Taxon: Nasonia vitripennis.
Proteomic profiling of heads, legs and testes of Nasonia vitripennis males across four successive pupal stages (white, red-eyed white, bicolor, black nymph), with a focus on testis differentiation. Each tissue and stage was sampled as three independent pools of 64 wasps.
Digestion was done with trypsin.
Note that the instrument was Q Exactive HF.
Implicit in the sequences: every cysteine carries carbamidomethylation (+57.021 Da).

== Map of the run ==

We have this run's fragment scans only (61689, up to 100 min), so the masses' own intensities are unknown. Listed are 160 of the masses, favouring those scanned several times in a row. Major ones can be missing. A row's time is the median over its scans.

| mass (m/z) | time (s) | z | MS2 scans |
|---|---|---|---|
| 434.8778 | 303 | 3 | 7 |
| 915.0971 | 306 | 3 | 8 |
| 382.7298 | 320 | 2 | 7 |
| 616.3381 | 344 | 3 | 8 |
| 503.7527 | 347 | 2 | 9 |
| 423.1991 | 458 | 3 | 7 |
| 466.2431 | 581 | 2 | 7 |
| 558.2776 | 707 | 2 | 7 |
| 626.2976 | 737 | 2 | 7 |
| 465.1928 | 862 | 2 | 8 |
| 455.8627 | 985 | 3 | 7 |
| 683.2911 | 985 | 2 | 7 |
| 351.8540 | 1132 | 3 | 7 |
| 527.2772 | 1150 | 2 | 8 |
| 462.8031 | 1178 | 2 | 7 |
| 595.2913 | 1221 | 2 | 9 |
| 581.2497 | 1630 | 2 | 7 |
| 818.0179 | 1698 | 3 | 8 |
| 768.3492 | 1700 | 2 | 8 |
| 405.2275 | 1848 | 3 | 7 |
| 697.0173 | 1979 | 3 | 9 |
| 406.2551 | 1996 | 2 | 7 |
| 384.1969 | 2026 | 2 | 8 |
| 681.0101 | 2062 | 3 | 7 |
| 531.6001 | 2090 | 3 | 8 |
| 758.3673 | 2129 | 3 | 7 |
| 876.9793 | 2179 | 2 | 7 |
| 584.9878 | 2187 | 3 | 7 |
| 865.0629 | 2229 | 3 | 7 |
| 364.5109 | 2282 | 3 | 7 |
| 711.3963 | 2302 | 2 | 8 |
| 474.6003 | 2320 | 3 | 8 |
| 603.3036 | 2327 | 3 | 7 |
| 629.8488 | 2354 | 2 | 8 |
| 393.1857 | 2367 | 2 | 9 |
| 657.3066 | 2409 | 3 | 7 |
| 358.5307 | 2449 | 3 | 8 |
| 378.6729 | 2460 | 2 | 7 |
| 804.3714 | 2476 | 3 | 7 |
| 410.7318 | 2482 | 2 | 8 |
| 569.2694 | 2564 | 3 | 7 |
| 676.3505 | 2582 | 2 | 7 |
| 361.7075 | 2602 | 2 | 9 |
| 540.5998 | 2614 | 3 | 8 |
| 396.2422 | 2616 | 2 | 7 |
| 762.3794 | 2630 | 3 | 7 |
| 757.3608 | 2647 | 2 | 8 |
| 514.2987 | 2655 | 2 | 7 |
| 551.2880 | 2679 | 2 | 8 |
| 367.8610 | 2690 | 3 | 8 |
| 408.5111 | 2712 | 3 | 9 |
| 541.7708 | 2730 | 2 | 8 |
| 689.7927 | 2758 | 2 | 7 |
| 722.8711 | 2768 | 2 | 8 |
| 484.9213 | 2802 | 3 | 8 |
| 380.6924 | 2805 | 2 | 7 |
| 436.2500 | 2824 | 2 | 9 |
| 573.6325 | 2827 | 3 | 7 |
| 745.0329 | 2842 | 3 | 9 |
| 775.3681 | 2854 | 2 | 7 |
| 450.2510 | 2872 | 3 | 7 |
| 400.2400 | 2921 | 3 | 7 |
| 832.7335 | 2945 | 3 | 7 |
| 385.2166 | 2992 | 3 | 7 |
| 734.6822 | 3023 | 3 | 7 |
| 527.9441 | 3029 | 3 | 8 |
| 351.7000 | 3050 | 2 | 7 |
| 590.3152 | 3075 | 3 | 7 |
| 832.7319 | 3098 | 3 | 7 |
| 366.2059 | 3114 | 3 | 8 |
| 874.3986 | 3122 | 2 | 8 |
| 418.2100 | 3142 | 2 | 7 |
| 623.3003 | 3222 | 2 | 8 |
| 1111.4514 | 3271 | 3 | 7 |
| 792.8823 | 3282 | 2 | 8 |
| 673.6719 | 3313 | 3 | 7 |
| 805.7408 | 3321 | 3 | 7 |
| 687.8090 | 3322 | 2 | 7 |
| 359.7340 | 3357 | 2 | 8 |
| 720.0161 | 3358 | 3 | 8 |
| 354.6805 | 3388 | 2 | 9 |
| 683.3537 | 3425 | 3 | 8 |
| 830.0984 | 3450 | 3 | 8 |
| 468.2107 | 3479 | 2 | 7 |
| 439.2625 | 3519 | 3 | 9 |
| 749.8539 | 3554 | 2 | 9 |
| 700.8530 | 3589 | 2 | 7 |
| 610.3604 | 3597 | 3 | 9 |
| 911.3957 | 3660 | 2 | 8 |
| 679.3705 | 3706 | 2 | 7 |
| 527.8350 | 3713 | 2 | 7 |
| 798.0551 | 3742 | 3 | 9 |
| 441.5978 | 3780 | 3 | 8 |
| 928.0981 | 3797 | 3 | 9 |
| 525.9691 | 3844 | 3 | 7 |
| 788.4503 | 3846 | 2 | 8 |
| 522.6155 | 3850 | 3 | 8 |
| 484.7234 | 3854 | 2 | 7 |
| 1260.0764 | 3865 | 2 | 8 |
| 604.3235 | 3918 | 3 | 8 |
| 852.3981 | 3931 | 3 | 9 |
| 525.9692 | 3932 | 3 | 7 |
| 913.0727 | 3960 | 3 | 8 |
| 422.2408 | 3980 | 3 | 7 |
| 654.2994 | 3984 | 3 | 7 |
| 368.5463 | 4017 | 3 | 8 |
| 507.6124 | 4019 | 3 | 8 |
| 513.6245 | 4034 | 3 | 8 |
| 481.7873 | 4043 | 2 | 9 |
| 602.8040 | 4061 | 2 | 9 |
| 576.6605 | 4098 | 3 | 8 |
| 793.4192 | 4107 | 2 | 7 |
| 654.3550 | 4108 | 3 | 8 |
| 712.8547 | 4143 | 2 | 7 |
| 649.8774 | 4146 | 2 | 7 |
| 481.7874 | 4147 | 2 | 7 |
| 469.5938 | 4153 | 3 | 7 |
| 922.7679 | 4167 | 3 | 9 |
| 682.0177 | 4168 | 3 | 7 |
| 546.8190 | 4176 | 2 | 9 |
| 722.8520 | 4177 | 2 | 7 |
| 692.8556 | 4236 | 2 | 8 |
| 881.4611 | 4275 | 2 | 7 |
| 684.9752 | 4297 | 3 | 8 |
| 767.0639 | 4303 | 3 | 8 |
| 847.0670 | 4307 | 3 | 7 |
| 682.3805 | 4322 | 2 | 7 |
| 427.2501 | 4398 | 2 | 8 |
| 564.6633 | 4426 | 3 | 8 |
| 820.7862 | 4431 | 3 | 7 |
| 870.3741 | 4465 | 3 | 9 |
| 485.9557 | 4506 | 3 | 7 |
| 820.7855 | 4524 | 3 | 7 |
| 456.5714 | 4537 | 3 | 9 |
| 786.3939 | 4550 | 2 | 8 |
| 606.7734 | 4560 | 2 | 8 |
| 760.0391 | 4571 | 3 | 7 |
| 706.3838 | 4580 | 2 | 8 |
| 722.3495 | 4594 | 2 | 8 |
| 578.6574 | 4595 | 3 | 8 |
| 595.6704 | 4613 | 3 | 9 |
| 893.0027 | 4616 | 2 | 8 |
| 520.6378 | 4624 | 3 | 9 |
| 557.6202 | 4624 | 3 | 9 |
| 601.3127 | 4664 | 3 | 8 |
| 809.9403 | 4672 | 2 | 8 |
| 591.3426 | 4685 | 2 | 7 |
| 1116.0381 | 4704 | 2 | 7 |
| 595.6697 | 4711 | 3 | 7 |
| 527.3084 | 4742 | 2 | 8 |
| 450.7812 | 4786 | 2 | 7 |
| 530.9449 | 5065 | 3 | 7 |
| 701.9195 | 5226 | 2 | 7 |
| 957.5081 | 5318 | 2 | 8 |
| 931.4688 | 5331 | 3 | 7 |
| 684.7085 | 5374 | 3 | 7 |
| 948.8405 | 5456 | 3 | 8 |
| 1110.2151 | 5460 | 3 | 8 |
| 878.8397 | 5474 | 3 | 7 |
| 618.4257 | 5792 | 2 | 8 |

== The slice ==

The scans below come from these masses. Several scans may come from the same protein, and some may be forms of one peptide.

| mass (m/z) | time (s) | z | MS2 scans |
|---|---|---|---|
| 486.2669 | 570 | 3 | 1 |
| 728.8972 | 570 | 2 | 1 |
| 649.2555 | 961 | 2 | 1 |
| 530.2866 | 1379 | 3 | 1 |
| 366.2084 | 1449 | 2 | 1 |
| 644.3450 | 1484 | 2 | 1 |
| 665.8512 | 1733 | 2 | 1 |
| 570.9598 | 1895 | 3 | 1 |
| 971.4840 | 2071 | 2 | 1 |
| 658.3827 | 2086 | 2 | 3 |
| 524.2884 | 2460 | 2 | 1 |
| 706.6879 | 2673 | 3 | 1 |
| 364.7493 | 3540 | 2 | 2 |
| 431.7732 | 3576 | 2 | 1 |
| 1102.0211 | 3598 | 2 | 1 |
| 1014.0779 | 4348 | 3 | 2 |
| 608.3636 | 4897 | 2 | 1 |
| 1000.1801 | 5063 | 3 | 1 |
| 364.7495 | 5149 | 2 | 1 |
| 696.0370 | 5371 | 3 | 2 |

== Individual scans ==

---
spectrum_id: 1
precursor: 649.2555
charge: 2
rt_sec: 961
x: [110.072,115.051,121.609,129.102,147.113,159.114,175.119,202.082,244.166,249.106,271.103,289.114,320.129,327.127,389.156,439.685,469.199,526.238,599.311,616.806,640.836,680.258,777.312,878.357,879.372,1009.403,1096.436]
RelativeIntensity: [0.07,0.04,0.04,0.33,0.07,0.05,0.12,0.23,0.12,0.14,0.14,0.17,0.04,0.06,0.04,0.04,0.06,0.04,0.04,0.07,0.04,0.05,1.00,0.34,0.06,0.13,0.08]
Call: SNSMTPCGQCR
P(correct): 99%
Could also be: none close
Source protein: Huntingtin interacting protein 1 (A0A7M7G6B8)
Assigned peaks: 777.312 = y6 | 878.357 = y7 | 202.082 = b2 | 289.114 = b3 | 271.103 = b3-H2O | 1009.403 = y8 | 175.119 = y1 | 1096.436 = y9 | 680.258 = y5 | 389.156 = y6++ | 320.129 = internal SMT | 439.685 = y7++

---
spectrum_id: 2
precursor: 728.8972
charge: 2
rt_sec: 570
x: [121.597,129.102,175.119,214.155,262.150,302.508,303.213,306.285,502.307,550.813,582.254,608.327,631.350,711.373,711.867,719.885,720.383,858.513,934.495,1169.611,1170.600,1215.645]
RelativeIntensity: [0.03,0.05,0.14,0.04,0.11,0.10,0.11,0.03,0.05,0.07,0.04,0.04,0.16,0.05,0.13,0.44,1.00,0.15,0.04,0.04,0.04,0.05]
Call: QLDNQKVEAQKR
P(correct): 99%
Could also be: none close
Source protein: Epidermal growth factor receptor substrate 15-like 1 (A0A7M7Q5C0)
Assigned peaks: 720.383 = p-NH3++ | 719.885 = p-H2O++ | 631.350 = y5 | 858.513 = y7 | 175.119 = y1 | 303.213 = y2 | 550.813 = y9++ | 502.307 = y4 | 1215.645 = y10 | 582.254 = b5-NH3 | 608.327 = y10++ | 214.155 = a2

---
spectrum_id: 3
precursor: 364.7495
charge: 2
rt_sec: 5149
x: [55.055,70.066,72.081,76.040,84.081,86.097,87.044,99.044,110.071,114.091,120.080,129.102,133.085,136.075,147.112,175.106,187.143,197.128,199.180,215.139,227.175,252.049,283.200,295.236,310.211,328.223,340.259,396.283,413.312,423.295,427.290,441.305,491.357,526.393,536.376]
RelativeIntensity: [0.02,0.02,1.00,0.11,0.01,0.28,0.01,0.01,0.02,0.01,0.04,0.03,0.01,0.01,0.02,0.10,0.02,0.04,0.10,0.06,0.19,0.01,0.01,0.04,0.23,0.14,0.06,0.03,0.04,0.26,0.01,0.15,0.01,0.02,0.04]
Call: LLLTLVG
P(correct): 98%
Could also be: none close
Source protein: Annexin (100113566, A0A7M7QWK6)
Assigned peaks: 72.081 = immonium V | 86.097 = immonium L/I | 423.295 = b4-H2O | 310.211 = internal LLT-H2O | 227.175 = b2 | 441.305 = b4 | 328.223 = internal LLT | 76.040 = y1 | 175.106 = y2 | 199.180 = a2 | 215.139 = internal LT | 340.259 = b3 | 197.128 = internal LT-H2O | 413.312 = a4 | 536.376 = b5-H2O | 187.143 = internal LT-CO | 427.290 = internal LTLV

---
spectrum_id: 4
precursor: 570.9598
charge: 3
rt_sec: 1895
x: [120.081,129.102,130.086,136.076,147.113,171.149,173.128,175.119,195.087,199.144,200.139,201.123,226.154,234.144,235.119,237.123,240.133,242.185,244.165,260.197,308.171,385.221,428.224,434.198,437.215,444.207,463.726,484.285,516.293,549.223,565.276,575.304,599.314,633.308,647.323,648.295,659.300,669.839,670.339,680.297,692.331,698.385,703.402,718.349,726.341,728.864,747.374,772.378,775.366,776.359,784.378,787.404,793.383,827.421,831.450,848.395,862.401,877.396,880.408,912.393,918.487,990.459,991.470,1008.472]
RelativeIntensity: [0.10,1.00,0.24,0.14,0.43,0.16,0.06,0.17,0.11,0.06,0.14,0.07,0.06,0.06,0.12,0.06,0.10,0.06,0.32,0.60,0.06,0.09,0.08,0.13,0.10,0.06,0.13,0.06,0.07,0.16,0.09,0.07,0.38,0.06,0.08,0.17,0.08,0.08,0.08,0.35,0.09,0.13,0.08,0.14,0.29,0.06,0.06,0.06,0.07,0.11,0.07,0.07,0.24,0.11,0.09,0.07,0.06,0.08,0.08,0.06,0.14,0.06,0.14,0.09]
Call: HGLEQDISQKEADIK
P(correct): 99%
Could also be: none close
Source protein: Epidermal growth factor receptor substrate 15-like 1 (A0A7M7Q5C0)
Assigned peaks: 129.102 = y1-H2O | 260.197 = y2 | 147.113 = y1 | 680.297 = b6 | 726.341 = b13++ | 130.086 = y1-NH3 | 793.383 = b7 | 918.487 = y8 | 195.087 = b2 | 776.359 = b7-NH3 | 437.215 = b4 | 565.276 = b5 | 831.450 = y7 | 1008.472 = b9 | 703.402 = y6 | 880.408 = b8 | 575.304 = y5 | 516.293 = y9++ | 775.366 = b7-H2O | 787.404 = y14++ | 444.207 = internal QDIS | 862.401 = b8-H2O | 242.185 = y2-H2O | 633.308 = b11++ | 990.459 = b9-H2O | 308.171 = b3
Apparently also in the isolation window: KTCSAVALTQVDSGDR (3+), giving 175.119 = y1 | 434.198 = y4 | 549.223 = y5 | 648.295 = y6 | 718.349 = b7 | 877.396 = y8

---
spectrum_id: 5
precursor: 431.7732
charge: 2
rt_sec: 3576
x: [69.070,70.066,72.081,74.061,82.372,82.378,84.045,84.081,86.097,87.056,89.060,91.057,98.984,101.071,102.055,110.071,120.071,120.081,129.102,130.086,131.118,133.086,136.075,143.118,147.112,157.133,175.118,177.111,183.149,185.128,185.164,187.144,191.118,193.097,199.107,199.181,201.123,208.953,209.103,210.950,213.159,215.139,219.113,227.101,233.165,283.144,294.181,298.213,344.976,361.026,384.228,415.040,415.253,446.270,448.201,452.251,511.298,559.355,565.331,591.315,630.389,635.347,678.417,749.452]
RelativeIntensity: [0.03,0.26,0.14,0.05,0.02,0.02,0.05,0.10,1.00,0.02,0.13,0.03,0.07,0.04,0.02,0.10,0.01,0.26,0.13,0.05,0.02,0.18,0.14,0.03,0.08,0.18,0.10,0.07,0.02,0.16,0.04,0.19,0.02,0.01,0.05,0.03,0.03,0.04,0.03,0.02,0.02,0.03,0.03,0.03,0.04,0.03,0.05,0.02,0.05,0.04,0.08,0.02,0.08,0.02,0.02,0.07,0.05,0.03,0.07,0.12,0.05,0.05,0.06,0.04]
Call: IAIIGTFK
P(correct): 99%
Could also be: none close
Source protein: Huntingtin interacting protein 1 (A0A7M7G6B8)
Assigned peaks: 86.097 = immonium L/I | 120.081 = immonium F | 157.133 = a2 | 185.128 = b2 | 129.102 = y1-H2O | 84.081 = immonium K-NH3 | 147.112 = y1 | 565.331 = y5 | 452.251 = y4 | 678.417 = y6 | 74.061 = immonium T | 130.086 = y1-NH3 | 294.181 = y2 | 749.452 = y7 | 298.213 = b3

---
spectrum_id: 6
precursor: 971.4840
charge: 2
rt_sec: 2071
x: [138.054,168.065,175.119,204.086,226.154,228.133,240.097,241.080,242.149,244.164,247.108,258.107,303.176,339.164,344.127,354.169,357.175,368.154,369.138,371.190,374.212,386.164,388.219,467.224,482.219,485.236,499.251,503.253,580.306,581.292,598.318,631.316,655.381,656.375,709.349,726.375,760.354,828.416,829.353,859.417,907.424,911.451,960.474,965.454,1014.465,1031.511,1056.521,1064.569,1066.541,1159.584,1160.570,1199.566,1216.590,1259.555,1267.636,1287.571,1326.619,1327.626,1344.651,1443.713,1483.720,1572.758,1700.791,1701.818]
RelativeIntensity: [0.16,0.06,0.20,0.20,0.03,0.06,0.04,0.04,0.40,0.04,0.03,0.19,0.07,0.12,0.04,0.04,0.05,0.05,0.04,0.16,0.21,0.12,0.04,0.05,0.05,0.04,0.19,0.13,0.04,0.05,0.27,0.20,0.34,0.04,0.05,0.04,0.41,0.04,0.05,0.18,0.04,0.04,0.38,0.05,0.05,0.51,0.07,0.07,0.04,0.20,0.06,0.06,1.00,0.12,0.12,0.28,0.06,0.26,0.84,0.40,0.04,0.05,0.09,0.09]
Call: LQEQVQGQATVEQEAQR
P(correct): 99%
Could also be: none close
Source protein: Huntingtin interacting protein 1 (A0A7M7G6B8)
Assigned peaks: 1216.590 = y11 | 1344.651 = y12 | 1031.511 = y9 | 760.354 = y6 | 1443.713 = y13 | 242.149 = b2 | 960.474 = y8 | 598.318 = b5 | 1327.626 = y12-NH3 | 374.212 = y3 | 631.316 = y5 | 175.119 = y1 | 1159.584 = y10 | 499.251 = b4 | 258.107 = internal QE | 859.417 = y7 | 371.190 = b3 | 503.253 = y4 | 386.164 = internal QEQ | 339.164 = internal EQV-H2O | 1700.791 = y15 | 303.176 = y2 | 1199.566 = y11-NH3 | 1326.619 = y12-H2O | 228.133 = internal QV | 581.292 = b5-NH3 | 482.219 = b4-NH3 | 368.154 = internal QEQ-H2O | 1014.465 = y9-NH3 | 357.175 = internal EQV | 709.349 = b6-NH3 | 965.454 = b9-NH3 | 485.236 = internal QEQV | 911.451 = b8 | 240.097 = internal QE-H2O | 726.375 = b6 | 580.306 = b5-H2O | 354.169 = b3-NH3

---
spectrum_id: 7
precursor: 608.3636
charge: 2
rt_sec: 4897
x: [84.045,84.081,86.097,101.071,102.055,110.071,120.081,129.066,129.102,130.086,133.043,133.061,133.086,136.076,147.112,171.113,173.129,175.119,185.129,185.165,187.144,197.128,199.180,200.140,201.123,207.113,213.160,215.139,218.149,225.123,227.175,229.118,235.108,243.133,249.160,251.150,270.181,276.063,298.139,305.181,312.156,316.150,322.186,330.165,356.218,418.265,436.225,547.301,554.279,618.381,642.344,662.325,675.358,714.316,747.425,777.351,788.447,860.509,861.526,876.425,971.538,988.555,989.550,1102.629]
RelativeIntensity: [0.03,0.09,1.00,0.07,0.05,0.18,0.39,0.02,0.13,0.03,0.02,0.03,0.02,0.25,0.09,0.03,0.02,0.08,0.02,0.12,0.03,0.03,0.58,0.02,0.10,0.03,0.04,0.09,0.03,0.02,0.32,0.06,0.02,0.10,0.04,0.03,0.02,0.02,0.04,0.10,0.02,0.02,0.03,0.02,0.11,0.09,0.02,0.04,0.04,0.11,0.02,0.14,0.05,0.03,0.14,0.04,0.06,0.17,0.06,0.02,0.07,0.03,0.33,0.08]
Call: ILELESILSAK
P(correct): 99%
Could also be: none close
Source protein: Huntingtin interacting protein 1 (A0A7M7G6B8)
Assigned peaks: 86.097 = immonium L/I | 199.180 = a2 | 989.550 = y9 | 227.175 = b2 | 860.509 = y8 | 747.425 = y7 | 129.102 = y1-H2O | 356.218 = b3 | 618.381 = y6 | 305.181 = y3 | 201.123 = y2-NH3 | 243.133 = internal LE | 84.081 = immonium K-NH3 | 418.265 = y4 | 215.139 = internal LE-CO | 147.112 = y1 | 1102.629 = y10 | 971.538 = y9-H2O | 102.055 = immonium E | 218.149 = y2 | 130.086 = y1-NH3 | 84.045 = immonium E-H2O | 330.165 = internal LES | 200.140 = y2-H2O | 225.123 = internal LE-H2O | 312.156 = internal LES-H2O
Apparently also in the isolation window: DLSLLQIQMR (2+), giving 175.119 = y1 | 229.118 = b2 | 316.150 = b3 | 547.301 = y4 | 675.358 = y5 | 788.447 = y6 | 988.555 = y8

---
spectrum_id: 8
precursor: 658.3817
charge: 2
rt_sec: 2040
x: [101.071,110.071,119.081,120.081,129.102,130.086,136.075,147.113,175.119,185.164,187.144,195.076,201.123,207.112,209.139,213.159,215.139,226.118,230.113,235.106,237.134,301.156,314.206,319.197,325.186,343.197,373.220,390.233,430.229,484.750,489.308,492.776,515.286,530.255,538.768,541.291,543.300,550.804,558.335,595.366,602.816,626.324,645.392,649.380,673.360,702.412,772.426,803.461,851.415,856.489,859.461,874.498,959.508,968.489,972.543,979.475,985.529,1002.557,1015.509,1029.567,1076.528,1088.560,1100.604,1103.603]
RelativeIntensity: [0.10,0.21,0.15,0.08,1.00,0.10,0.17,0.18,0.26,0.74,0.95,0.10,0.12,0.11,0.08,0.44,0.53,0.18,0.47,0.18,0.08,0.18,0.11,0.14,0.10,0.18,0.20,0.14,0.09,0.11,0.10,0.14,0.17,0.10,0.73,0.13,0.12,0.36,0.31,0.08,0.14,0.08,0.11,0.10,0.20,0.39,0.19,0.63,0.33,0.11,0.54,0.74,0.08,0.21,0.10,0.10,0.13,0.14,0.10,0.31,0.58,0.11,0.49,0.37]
Call: LVTQATGGVVATAK
P(correct): 99%
Could also be: none close
Source protein: Huntingtin interacting protein 1 (A0A7M7G6B8)
Assigned peaks: 129.102 = y1-H2O | 185.164 = a2 | 874.498 = y10 | 803.461 = y9 | 230.113 = internal ATG | 213.159 = b2 | 702.412 = y8 | 1103.603 = y12 | 147.113 = y1 | 343.197 = y8-NH3++ | 1002.557 = y11 | 390.233 = y4 | 319.197 = y3 | 492.776 = y11-H2O++ | 985.529 = y11-NH3 | 543.300 = y12-H2O++ | 201.123 = y2-NH3 | 314.206 = b3 | 856.489 = y10-H2O | 645.392 = y7 | 101.071 = immonium Q | 649.380 = p-H2O++ | 130.086 = y1-NH3
Apparently also in the isolation window: TLAGLSVDGKPTR (2+), giving 175.119 = y1 | 215.139 = b2 | 373.220 = y3 | 558.335 = y5 | 673.360 = y6 | 772.426 = y7 | 859.461 = y8 | 972.543 = y9 | 1029.567 = y10 | 1100.604 = y11

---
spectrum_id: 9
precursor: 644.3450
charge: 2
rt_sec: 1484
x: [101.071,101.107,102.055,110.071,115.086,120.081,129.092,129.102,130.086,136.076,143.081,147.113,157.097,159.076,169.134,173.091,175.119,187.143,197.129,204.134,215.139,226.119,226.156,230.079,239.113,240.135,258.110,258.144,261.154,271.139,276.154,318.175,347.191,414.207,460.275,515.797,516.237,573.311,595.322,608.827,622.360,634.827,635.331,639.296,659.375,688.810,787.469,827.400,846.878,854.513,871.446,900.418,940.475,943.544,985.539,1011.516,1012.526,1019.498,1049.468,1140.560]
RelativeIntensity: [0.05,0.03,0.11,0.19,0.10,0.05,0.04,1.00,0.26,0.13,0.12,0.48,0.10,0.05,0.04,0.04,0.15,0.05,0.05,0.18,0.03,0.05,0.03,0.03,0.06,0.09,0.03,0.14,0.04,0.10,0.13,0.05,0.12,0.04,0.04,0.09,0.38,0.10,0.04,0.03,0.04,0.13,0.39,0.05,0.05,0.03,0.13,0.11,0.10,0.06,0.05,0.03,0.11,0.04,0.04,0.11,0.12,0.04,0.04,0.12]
Call: AADSGVKLEVNGK
P(correct): 90%
Could also be: none close
Source protein: Huntingtin interacting protein 1 (A0A7M7G6B8)
Assigned peaks: 129.102 = y1-H2O | 147.113 = y1 | 130.086 = y1-NH3 | 204.134 = y2 | 787.469 = y7 | 143.081 = b2 | 102.055 = immonium E | 115.086 = a2 | 573.311 = y11++ | 271.139 = internal VNG | 515.797 = y10++ | 318.175 = y3 | 871.446 = b9 | 659.375 = y6 | 943.544 = y9 | 101.107 = immonium K | 258.110 = b3 | 608.827 = y12++
Apparently also in the isolation window: QNERDALLAEK (2+), giving 276.154 = y2 | 347.191 = y3 | 460.275 = y4 | 827.400 = b7 | 1011.516 = b9 | 1140.560 = b10

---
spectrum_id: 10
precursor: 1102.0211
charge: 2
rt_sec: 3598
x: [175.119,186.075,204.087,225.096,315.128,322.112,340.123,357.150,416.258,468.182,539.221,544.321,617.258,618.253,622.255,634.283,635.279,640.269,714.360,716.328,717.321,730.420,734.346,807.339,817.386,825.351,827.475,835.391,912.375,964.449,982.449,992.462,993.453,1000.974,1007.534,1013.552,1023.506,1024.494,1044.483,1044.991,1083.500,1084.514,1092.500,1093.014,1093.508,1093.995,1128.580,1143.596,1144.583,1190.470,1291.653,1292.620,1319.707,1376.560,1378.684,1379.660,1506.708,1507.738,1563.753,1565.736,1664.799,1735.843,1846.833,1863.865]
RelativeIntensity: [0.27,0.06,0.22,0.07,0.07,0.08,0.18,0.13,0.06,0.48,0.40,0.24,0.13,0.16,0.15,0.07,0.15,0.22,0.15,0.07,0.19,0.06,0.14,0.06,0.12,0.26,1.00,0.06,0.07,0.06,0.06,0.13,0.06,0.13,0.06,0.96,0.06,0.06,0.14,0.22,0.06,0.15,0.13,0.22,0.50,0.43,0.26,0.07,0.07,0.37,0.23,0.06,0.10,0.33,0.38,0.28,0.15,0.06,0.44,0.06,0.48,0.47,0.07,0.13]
Call: unknown

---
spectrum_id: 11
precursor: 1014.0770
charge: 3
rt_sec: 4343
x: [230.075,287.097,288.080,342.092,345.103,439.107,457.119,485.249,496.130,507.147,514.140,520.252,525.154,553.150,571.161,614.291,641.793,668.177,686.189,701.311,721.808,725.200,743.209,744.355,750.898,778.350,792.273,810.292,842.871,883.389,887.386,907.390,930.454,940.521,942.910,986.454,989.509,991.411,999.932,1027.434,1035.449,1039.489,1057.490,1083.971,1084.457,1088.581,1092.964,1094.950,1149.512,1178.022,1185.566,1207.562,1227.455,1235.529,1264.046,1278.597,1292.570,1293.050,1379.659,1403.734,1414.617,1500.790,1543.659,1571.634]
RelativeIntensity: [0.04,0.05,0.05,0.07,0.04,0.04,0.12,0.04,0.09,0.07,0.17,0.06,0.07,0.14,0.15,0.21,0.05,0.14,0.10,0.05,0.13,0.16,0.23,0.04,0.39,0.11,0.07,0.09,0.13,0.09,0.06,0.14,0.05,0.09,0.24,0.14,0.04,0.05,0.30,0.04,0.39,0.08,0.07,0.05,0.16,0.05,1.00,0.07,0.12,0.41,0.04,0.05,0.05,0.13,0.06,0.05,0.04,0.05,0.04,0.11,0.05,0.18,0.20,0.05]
Call: no peptide assigned

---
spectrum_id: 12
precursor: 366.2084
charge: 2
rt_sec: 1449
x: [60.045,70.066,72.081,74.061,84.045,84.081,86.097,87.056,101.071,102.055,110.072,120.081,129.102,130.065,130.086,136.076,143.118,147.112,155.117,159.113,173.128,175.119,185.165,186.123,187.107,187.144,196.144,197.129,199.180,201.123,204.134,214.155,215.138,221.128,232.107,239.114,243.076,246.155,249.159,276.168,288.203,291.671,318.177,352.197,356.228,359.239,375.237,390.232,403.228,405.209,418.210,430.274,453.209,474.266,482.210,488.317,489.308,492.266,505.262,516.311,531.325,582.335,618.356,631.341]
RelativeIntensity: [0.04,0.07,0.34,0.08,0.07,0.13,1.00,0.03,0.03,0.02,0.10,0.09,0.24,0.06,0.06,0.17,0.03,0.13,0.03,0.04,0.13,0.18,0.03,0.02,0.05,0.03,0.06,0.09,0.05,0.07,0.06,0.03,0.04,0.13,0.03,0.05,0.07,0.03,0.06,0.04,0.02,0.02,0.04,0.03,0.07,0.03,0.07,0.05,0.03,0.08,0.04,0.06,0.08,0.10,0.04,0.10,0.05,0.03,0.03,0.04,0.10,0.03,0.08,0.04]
Call: none found

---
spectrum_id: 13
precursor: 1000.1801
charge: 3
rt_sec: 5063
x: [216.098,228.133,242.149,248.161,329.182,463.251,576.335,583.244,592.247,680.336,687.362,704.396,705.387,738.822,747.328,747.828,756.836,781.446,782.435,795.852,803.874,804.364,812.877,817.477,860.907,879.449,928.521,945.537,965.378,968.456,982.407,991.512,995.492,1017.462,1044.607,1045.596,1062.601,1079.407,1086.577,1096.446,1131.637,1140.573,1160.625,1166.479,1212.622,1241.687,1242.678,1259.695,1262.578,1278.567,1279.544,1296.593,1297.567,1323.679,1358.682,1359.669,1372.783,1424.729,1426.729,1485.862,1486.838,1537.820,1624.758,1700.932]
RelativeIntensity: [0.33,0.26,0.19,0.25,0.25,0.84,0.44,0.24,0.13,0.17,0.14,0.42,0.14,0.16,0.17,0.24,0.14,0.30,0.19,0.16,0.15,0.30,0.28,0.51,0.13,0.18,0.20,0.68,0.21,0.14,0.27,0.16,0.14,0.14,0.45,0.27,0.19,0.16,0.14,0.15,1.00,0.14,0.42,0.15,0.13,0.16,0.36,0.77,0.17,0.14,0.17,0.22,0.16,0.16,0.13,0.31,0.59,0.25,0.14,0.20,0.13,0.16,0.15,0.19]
Call: QHSCNQNLNSLSQLLQSVQLQISQTK isolated at M+2
P(correct): 99%
Could also be: none close
Source protein: Epidermal growth factor receptor substrate 15-like 1 (A0A7M7Q5C0)
Assigned peaks: 1131.637 = y10 | 463.251 = y4 | 1259.695 = y11 | 945.537 = y8 | 1372.783 = y12 | 817.477 = y7 | 1044.607 = y9 | 576.335 = y5 | 704.396 = y6 | 1242.678 = y22++ | 216.098 = internal SQ | 804.364 = b14-NH3++ | 812.877 = b14++ | 982.407 = b8 | 228.133 = internal NL | 329.182 = internal LSQ | 248.161 = y2 | 583.244 = b10-H2O++ | 747.828 = b13-NH3++ | 1296.593 = b11 | 965.378 = b8-NH3 | 928.521 = y8-NH3 | 1485.862 = y13 | 242.149 = internal QL | 1700.932 = y15 | 747.328 = b13-H2O++ | 1279.544 = b11-NH3 | 1241.687 = y11-H2O | 1624.758 = b14 | 1166.479 = b10-NH3 | 1096.446 = b9 | 803.874 = b14-H2O++ | 687.362 = y6-NH3 | 1278.567 = b11-H2O | 968.456 = b17-NH3++ | 592.247 = b10++ | 860.907 = b15-NH3++

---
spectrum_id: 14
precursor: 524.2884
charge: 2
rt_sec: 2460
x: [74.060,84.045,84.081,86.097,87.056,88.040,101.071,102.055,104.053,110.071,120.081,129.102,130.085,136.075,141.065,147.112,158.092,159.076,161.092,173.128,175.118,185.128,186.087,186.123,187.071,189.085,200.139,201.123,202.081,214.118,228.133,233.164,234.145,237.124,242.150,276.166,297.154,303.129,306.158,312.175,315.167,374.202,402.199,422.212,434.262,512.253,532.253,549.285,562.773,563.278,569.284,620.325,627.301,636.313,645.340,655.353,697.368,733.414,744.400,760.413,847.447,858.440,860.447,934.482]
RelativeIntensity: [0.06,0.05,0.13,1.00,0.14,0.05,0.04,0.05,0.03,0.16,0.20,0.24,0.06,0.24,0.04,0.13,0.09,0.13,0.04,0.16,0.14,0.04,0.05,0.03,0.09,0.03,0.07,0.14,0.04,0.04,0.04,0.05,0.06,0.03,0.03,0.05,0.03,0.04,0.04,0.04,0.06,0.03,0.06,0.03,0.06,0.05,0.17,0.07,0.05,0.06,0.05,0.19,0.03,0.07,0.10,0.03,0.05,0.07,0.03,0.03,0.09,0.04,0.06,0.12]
Call: ISNLADSLSK
P(correct): 99%
Could also be: none close
Source protein: Huntingtin interacting protein 1 (A0A7M7G6B8)
Assigned peaks: 86.097 = immonium L/I | 129.102 = y1-H2O | 620.325 = y6 | 532.253 = y5-NH3 | 173.128 = a2 | 201.123 = b2 | 87.056 = immonium N | 159.076 = internal AD-CO | 147.112 = y1 | 84.081 = immonium K-NH3 | 934.482 = y9 | 847.447 = y8 | 187.071 = internal AD | 549.285 = y5 | 733.414 = y7 | 200.139 = internal NL-CO | 130.085 = y1-NH3 | 315.167 = b3 | 434.262 = y4 | 234.145 = y2 | 88.040 = immonium D | 202.081 = internal SN | 185.128 = internal LA | 228.133 = internal NL | 297.154 = b3-H2O

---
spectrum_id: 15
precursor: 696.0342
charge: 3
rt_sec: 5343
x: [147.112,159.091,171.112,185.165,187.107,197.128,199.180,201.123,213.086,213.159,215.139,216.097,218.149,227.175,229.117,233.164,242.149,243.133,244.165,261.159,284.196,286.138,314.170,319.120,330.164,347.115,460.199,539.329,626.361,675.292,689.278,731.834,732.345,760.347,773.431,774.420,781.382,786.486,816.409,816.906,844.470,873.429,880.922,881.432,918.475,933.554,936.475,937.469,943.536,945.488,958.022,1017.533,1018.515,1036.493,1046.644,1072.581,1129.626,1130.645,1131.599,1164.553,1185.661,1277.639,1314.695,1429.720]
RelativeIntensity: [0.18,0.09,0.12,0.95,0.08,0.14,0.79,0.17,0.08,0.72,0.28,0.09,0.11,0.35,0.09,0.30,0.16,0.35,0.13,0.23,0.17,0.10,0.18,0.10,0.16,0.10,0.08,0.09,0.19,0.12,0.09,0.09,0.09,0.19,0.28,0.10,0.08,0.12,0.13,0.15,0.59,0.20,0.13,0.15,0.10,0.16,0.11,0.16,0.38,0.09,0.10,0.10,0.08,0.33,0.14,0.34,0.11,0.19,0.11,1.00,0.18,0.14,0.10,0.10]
Call: VLLEAMDELEVAFSHALAK
P(correct): 99%
Could also be: none close
Source protein: Acetyl-CoA carboxylase (A0A7M7QP62)
Assigned peaks: 185.165 = a2 | 213.159 = b2 | 844.470 = y8 | 943.536 = y9 | 1072.581 = y10 | 773.431 = y7 | 626.361 = y6 | 147.112 = y1 | 314.170 = internal LEA | 1185.661 = y11 | 201.123 = y2-NH3 | 937.469 = y17++ | 816.906 = y15++ isotope | 816.409 = y15++ | 880.922 = y16++ | 218.149 = y2 | 1429.720 = y13 | 1314.695 = y12 | 539.329 = y5

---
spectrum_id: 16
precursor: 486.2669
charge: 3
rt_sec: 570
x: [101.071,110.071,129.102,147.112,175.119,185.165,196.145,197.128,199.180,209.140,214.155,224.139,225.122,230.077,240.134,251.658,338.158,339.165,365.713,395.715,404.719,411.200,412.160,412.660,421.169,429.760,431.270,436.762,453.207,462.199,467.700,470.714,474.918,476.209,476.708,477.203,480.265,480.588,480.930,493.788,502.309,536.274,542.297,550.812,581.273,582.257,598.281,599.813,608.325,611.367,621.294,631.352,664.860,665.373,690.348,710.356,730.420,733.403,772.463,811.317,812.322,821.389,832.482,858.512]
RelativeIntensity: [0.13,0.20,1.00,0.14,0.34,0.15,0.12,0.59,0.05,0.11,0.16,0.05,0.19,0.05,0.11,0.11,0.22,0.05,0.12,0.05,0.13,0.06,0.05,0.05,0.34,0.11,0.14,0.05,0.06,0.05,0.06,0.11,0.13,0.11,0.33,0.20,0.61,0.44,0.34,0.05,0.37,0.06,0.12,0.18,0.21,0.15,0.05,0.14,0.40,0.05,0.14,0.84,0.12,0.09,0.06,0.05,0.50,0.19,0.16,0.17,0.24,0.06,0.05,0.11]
Same neutral mass as scan 2, at another charge and at about the same time. Recurring here: that scan's y1, y4, y5, y7, y9++ and y10++.
Call: QLDNQKVEAQKR
P(correct): 99%
Could also be: none close
Source protein: Epidermal growth factor receptor substrate 15-like 1 (A0A7M7Q5C0)
Assigned peaks: 631.352 = y5 | 480.265 = p-H2O+++ | 730.420 = y6 | 480.588 = p-NH3+++ | 608.325 = y10++ | 502.309 = y4 | 175.119 = y1 | 581.273 = b5-H2O | 225.122 = b2-NH3 | 550.812 = y9++ | 214.155 = a2 | 582.257 = b5-NH3 | 431.270 = y3 | 599.813 = y10-NH3++ | 404.719 = b7-H2O++ | 101.071 = a1 | 365.713 = y6++ | 542.297 = y9-NH3++ | 429.760 = y7++ | 251.658 = y4++ | 858.512 = y7 | 453.207 = b4-H2O | 230.077 = internal DN | 493.788 = y8++ | 339.165 = b3-H2O | 224.139 = b2-H2O

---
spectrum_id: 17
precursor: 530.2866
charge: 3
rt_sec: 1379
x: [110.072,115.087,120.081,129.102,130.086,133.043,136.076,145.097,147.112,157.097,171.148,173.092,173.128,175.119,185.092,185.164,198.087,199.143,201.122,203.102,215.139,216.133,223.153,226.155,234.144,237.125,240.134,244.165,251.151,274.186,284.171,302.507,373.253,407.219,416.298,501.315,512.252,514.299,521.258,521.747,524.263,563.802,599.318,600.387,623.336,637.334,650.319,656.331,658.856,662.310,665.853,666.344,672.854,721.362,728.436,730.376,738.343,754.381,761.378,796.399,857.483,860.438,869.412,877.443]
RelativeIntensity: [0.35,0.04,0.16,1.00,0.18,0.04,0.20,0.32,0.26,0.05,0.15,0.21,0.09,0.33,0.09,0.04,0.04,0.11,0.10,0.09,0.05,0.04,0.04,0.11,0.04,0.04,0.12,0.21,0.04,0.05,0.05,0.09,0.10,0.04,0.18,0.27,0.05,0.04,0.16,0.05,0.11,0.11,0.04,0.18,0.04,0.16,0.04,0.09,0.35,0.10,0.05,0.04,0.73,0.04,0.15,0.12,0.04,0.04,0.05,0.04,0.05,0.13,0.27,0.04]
Call: EKSPSTTEQVQVVR isolated at M+1
P(correct): 99%
Could also be: none close
Source protein: Huntingtin interacting protein 1 (A0A7M7G6B8)
Assigned peaks: 175.119 = y1 | 501.315 = y4 | 173.092 = b3++ | 600.387 = y5 | 728.436 = y6 | 240.134 = b2-H2O | 373.253 = y3 | 274.186 = y2 | 857.483 = y7 | 665.853 = y12++

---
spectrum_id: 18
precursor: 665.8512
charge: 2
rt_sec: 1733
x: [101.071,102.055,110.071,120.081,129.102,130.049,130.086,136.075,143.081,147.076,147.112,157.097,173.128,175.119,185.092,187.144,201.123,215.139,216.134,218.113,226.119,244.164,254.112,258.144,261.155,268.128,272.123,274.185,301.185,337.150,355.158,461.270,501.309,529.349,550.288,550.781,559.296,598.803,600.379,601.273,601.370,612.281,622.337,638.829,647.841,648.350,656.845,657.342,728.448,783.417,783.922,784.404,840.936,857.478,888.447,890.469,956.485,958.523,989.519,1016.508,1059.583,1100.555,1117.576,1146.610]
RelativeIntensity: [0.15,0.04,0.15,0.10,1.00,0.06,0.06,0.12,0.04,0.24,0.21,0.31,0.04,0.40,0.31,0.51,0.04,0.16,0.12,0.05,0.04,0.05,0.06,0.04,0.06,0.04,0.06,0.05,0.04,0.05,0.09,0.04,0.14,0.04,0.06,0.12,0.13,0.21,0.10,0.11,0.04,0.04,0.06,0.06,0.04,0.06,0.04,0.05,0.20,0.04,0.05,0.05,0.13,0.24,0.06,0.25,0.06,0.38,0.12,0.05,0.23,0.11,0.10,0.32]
Call: SPSTTEQVQVVR
P(correct): 99%
Could also be: none close
Source protein: Huntingtin interacting protein 1 (A0A7M7G6B8)
Assigned peaks: 175.119 = y1 | 958.523 = y8 | 1146.610 = y10 | 185.092 = b2 | 157.097 = a2 | 857.478 = y7 | 1059.583 = y9 | 728.448 = y6 | 101.071 = immonium Q | 501.309 = y4 | 600.379 = y5 | 355.158 = b4-H2O | 254.112 = b3-H2O | 272.123 = b3 | 622.337 = y11++ | 657.342 = p-NH3++ | 274.185 = y2 | 656.845 = p-H2O++ | 102.055 = immonium E

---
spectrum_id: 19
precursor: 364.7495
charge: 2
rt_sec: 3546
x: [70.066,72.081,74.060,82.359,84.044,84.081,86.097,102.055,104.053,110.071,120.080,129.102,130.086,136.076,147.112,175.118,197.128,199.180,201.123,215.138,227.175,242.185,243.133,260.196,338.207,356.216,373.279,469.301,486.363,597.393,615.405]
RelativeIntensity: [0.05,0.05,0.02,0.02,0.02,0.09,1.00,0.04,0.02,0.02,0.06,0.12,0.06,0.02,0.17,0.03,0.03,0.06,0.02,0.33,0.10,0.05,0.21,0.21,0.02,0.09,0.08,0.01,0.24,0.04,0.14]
Call: LLLTLVG
P(correct): 85%
Could also be: none close
Source protein: Annexin (100113566, A0A7M7QWK6)
Assigned peaks: 86.097 = immonium L/I | 215.138 = internal LT | 615.405 = y6 | 227.175 = b2 | 199.180 = a2 | 72.081 = immonium V | 597.393 = y6-H2O | 197.128 = internal LT-H2O | 74.060 = immonium T

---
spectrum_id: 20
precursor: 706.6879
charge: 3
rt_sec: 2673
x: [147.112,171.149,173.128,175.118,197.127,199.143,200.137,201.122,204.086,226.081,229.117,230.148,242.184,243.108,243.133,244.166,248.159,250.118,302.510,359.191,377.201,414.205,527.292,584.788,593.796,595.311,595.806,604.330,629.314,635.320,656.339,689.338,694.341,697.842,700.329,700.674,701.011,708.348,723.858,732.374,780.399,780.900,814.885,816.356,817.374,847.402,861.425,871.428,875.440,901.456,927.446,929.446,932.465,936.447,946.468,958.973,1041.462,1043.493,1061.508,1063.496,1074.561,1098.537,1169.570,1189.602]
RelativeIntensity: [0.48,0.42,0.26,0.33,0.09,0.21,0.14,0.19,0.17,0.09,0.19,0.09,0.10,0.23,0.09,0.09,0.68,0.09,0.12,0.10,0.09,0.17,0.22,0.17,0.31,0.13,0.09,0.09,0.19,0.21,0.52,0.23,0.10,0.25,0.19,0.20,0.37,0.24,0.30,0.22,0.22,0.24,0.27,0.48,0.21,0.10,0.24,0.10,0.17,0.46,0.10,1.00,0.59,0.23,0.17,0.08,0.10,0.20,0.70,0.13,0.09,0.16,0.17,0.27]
Call: RQEIECLKEAEQNLETK
P(correct): 99%
Could also be: none close
Source protein: Epidermal growth factor receptor substrate 15-like 1 (A0A7M7Q5C0)
Assigned peaks: 929.446 = b7 | 1061.508 = y9 | 248.159 = y2 | 932.465 = y8 | 656.339 = b5 | 147.112 = y1 | 901.456 = a7 | 701.011 = p-NH3+++ | 593.796 = b9++ | 814.885 = b13++ | 1189.602 = y10 | 861.425 = y7 | 243.108 = internal QN | 527.292 = b4 | 1043.493 = y9-H2O | 629.314 = b10++ | 584.788 = b9-H2O++ | 414.205 = b3 | 242.184 = internal LK | 359.191 = y3-H2O | 871.428 = b14++ | 377.201 = y3 | 230.148 = y2-H2O | 243.133 = internal EI | 604.330 = y5

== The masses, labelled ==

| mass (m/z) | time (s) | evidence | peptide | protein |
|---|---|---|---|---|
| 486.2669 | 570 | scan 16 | QLDNQKVEAQKR | Epidermal growth factor receptor substrate 15-like 1 (A0A7M7Q5C0) |
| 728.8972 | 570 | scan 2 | QLDNQKVEAQKR | Epidermal growth factor receptor substrate 15-like 1 (A0A7M7Q5C0) |
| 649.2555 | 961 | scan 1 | SNSMTPCGQCR | Huntingtin interacting protein 1 (A0A7M7G6B8) |
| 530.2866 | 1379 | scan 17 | EKSPSTTEQVQVVR isolated at M+1 | Huntingtin interacting protein 1 (A0A7M7G6B8) |
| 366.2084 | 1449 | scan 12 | unknown | - |
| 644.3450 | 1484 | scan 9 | AADSGVKLEVNGK | Huntingtin interacting protein 1 (A0A7M7G6B8) |
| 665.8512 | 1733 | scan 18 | SPSTTEQVQVVR | Huntingtin interacting protein 1 (A0A7M7G6B8) |
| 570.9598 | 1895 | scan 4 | HGLEQDISQKEADIK | Epidermal growth factor receptor substrate 15-like 1 (A0A7M7Q5C0) |
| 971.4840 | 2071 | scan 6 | LQEQVQGQATVEQEAQR | Huntingtin interacting protein 1 (A0A7M7G6B8) |
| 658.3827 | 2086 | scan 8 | LVTQATGGVVATAK | Huntingtin interacting protein 1 (A0A7M7G6B8) |
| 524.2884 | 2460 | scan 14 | ISNLADSLSK | Huntingtin interacting protein 1 (A0A7M7G6B8) |
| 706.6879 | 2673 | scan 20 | RQEIECLKEAEQNLETK | Epidermal growth factor receptor substrate 15-like 1 (A0A7M7Q5C0) |
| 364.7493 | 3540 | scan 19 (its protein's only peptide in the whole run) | LLLTLVG | Annexin (A0A7M7QWK6) (rests on one peptide) |
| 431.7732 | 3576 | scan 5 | IAIIGTFK | Huntingtin interacting protein 1 (A0A7M7G6B8) |
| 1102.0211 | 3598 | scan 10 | unknown | - |
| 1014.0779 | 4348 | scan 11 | unknown | - |
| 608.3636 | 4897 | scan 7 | ILELESILSAK | Huntingtin interacting protein 1 (A0A7M7G6B8) |
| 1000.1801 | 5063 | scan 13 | QHSCNQNLNSLSQLLQSVQLQISQTK isolated at M+2 | Epidermal growth factor receptor substrate 15-like 1 (A0A7M7Q5C0) |
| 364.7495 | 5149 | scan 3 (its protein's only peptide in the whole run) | LLLTLVG | Annexin (A0A7M7QWK6) (rests on one peptide) |
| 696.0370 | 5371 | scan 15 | VLLEAMDELEVAFSHALAK | Acetyl-CoA carboxylase (A0A7M7QP62) |

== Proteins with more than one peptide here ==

- Scans 1, 5, 6, 7, 8, 9, 14, 17 and 18: 9 peptides of Huntingtin interacting protein 1 (A0A7M7G6B8). These scans cover residues 48-55, 197-207, 378-388, 476-492, 693-706, 712-721, 760-772 and 891-904 of its 967 residues.
- Scans 2, 4, 13, 16 and 20: 4 peptides of Epidermal growth factor receptor substrate 15-like 1 (A0A7M7Q5C0). These scans cover residues 315-329, 351-362 and 395-437 of its 687 residues.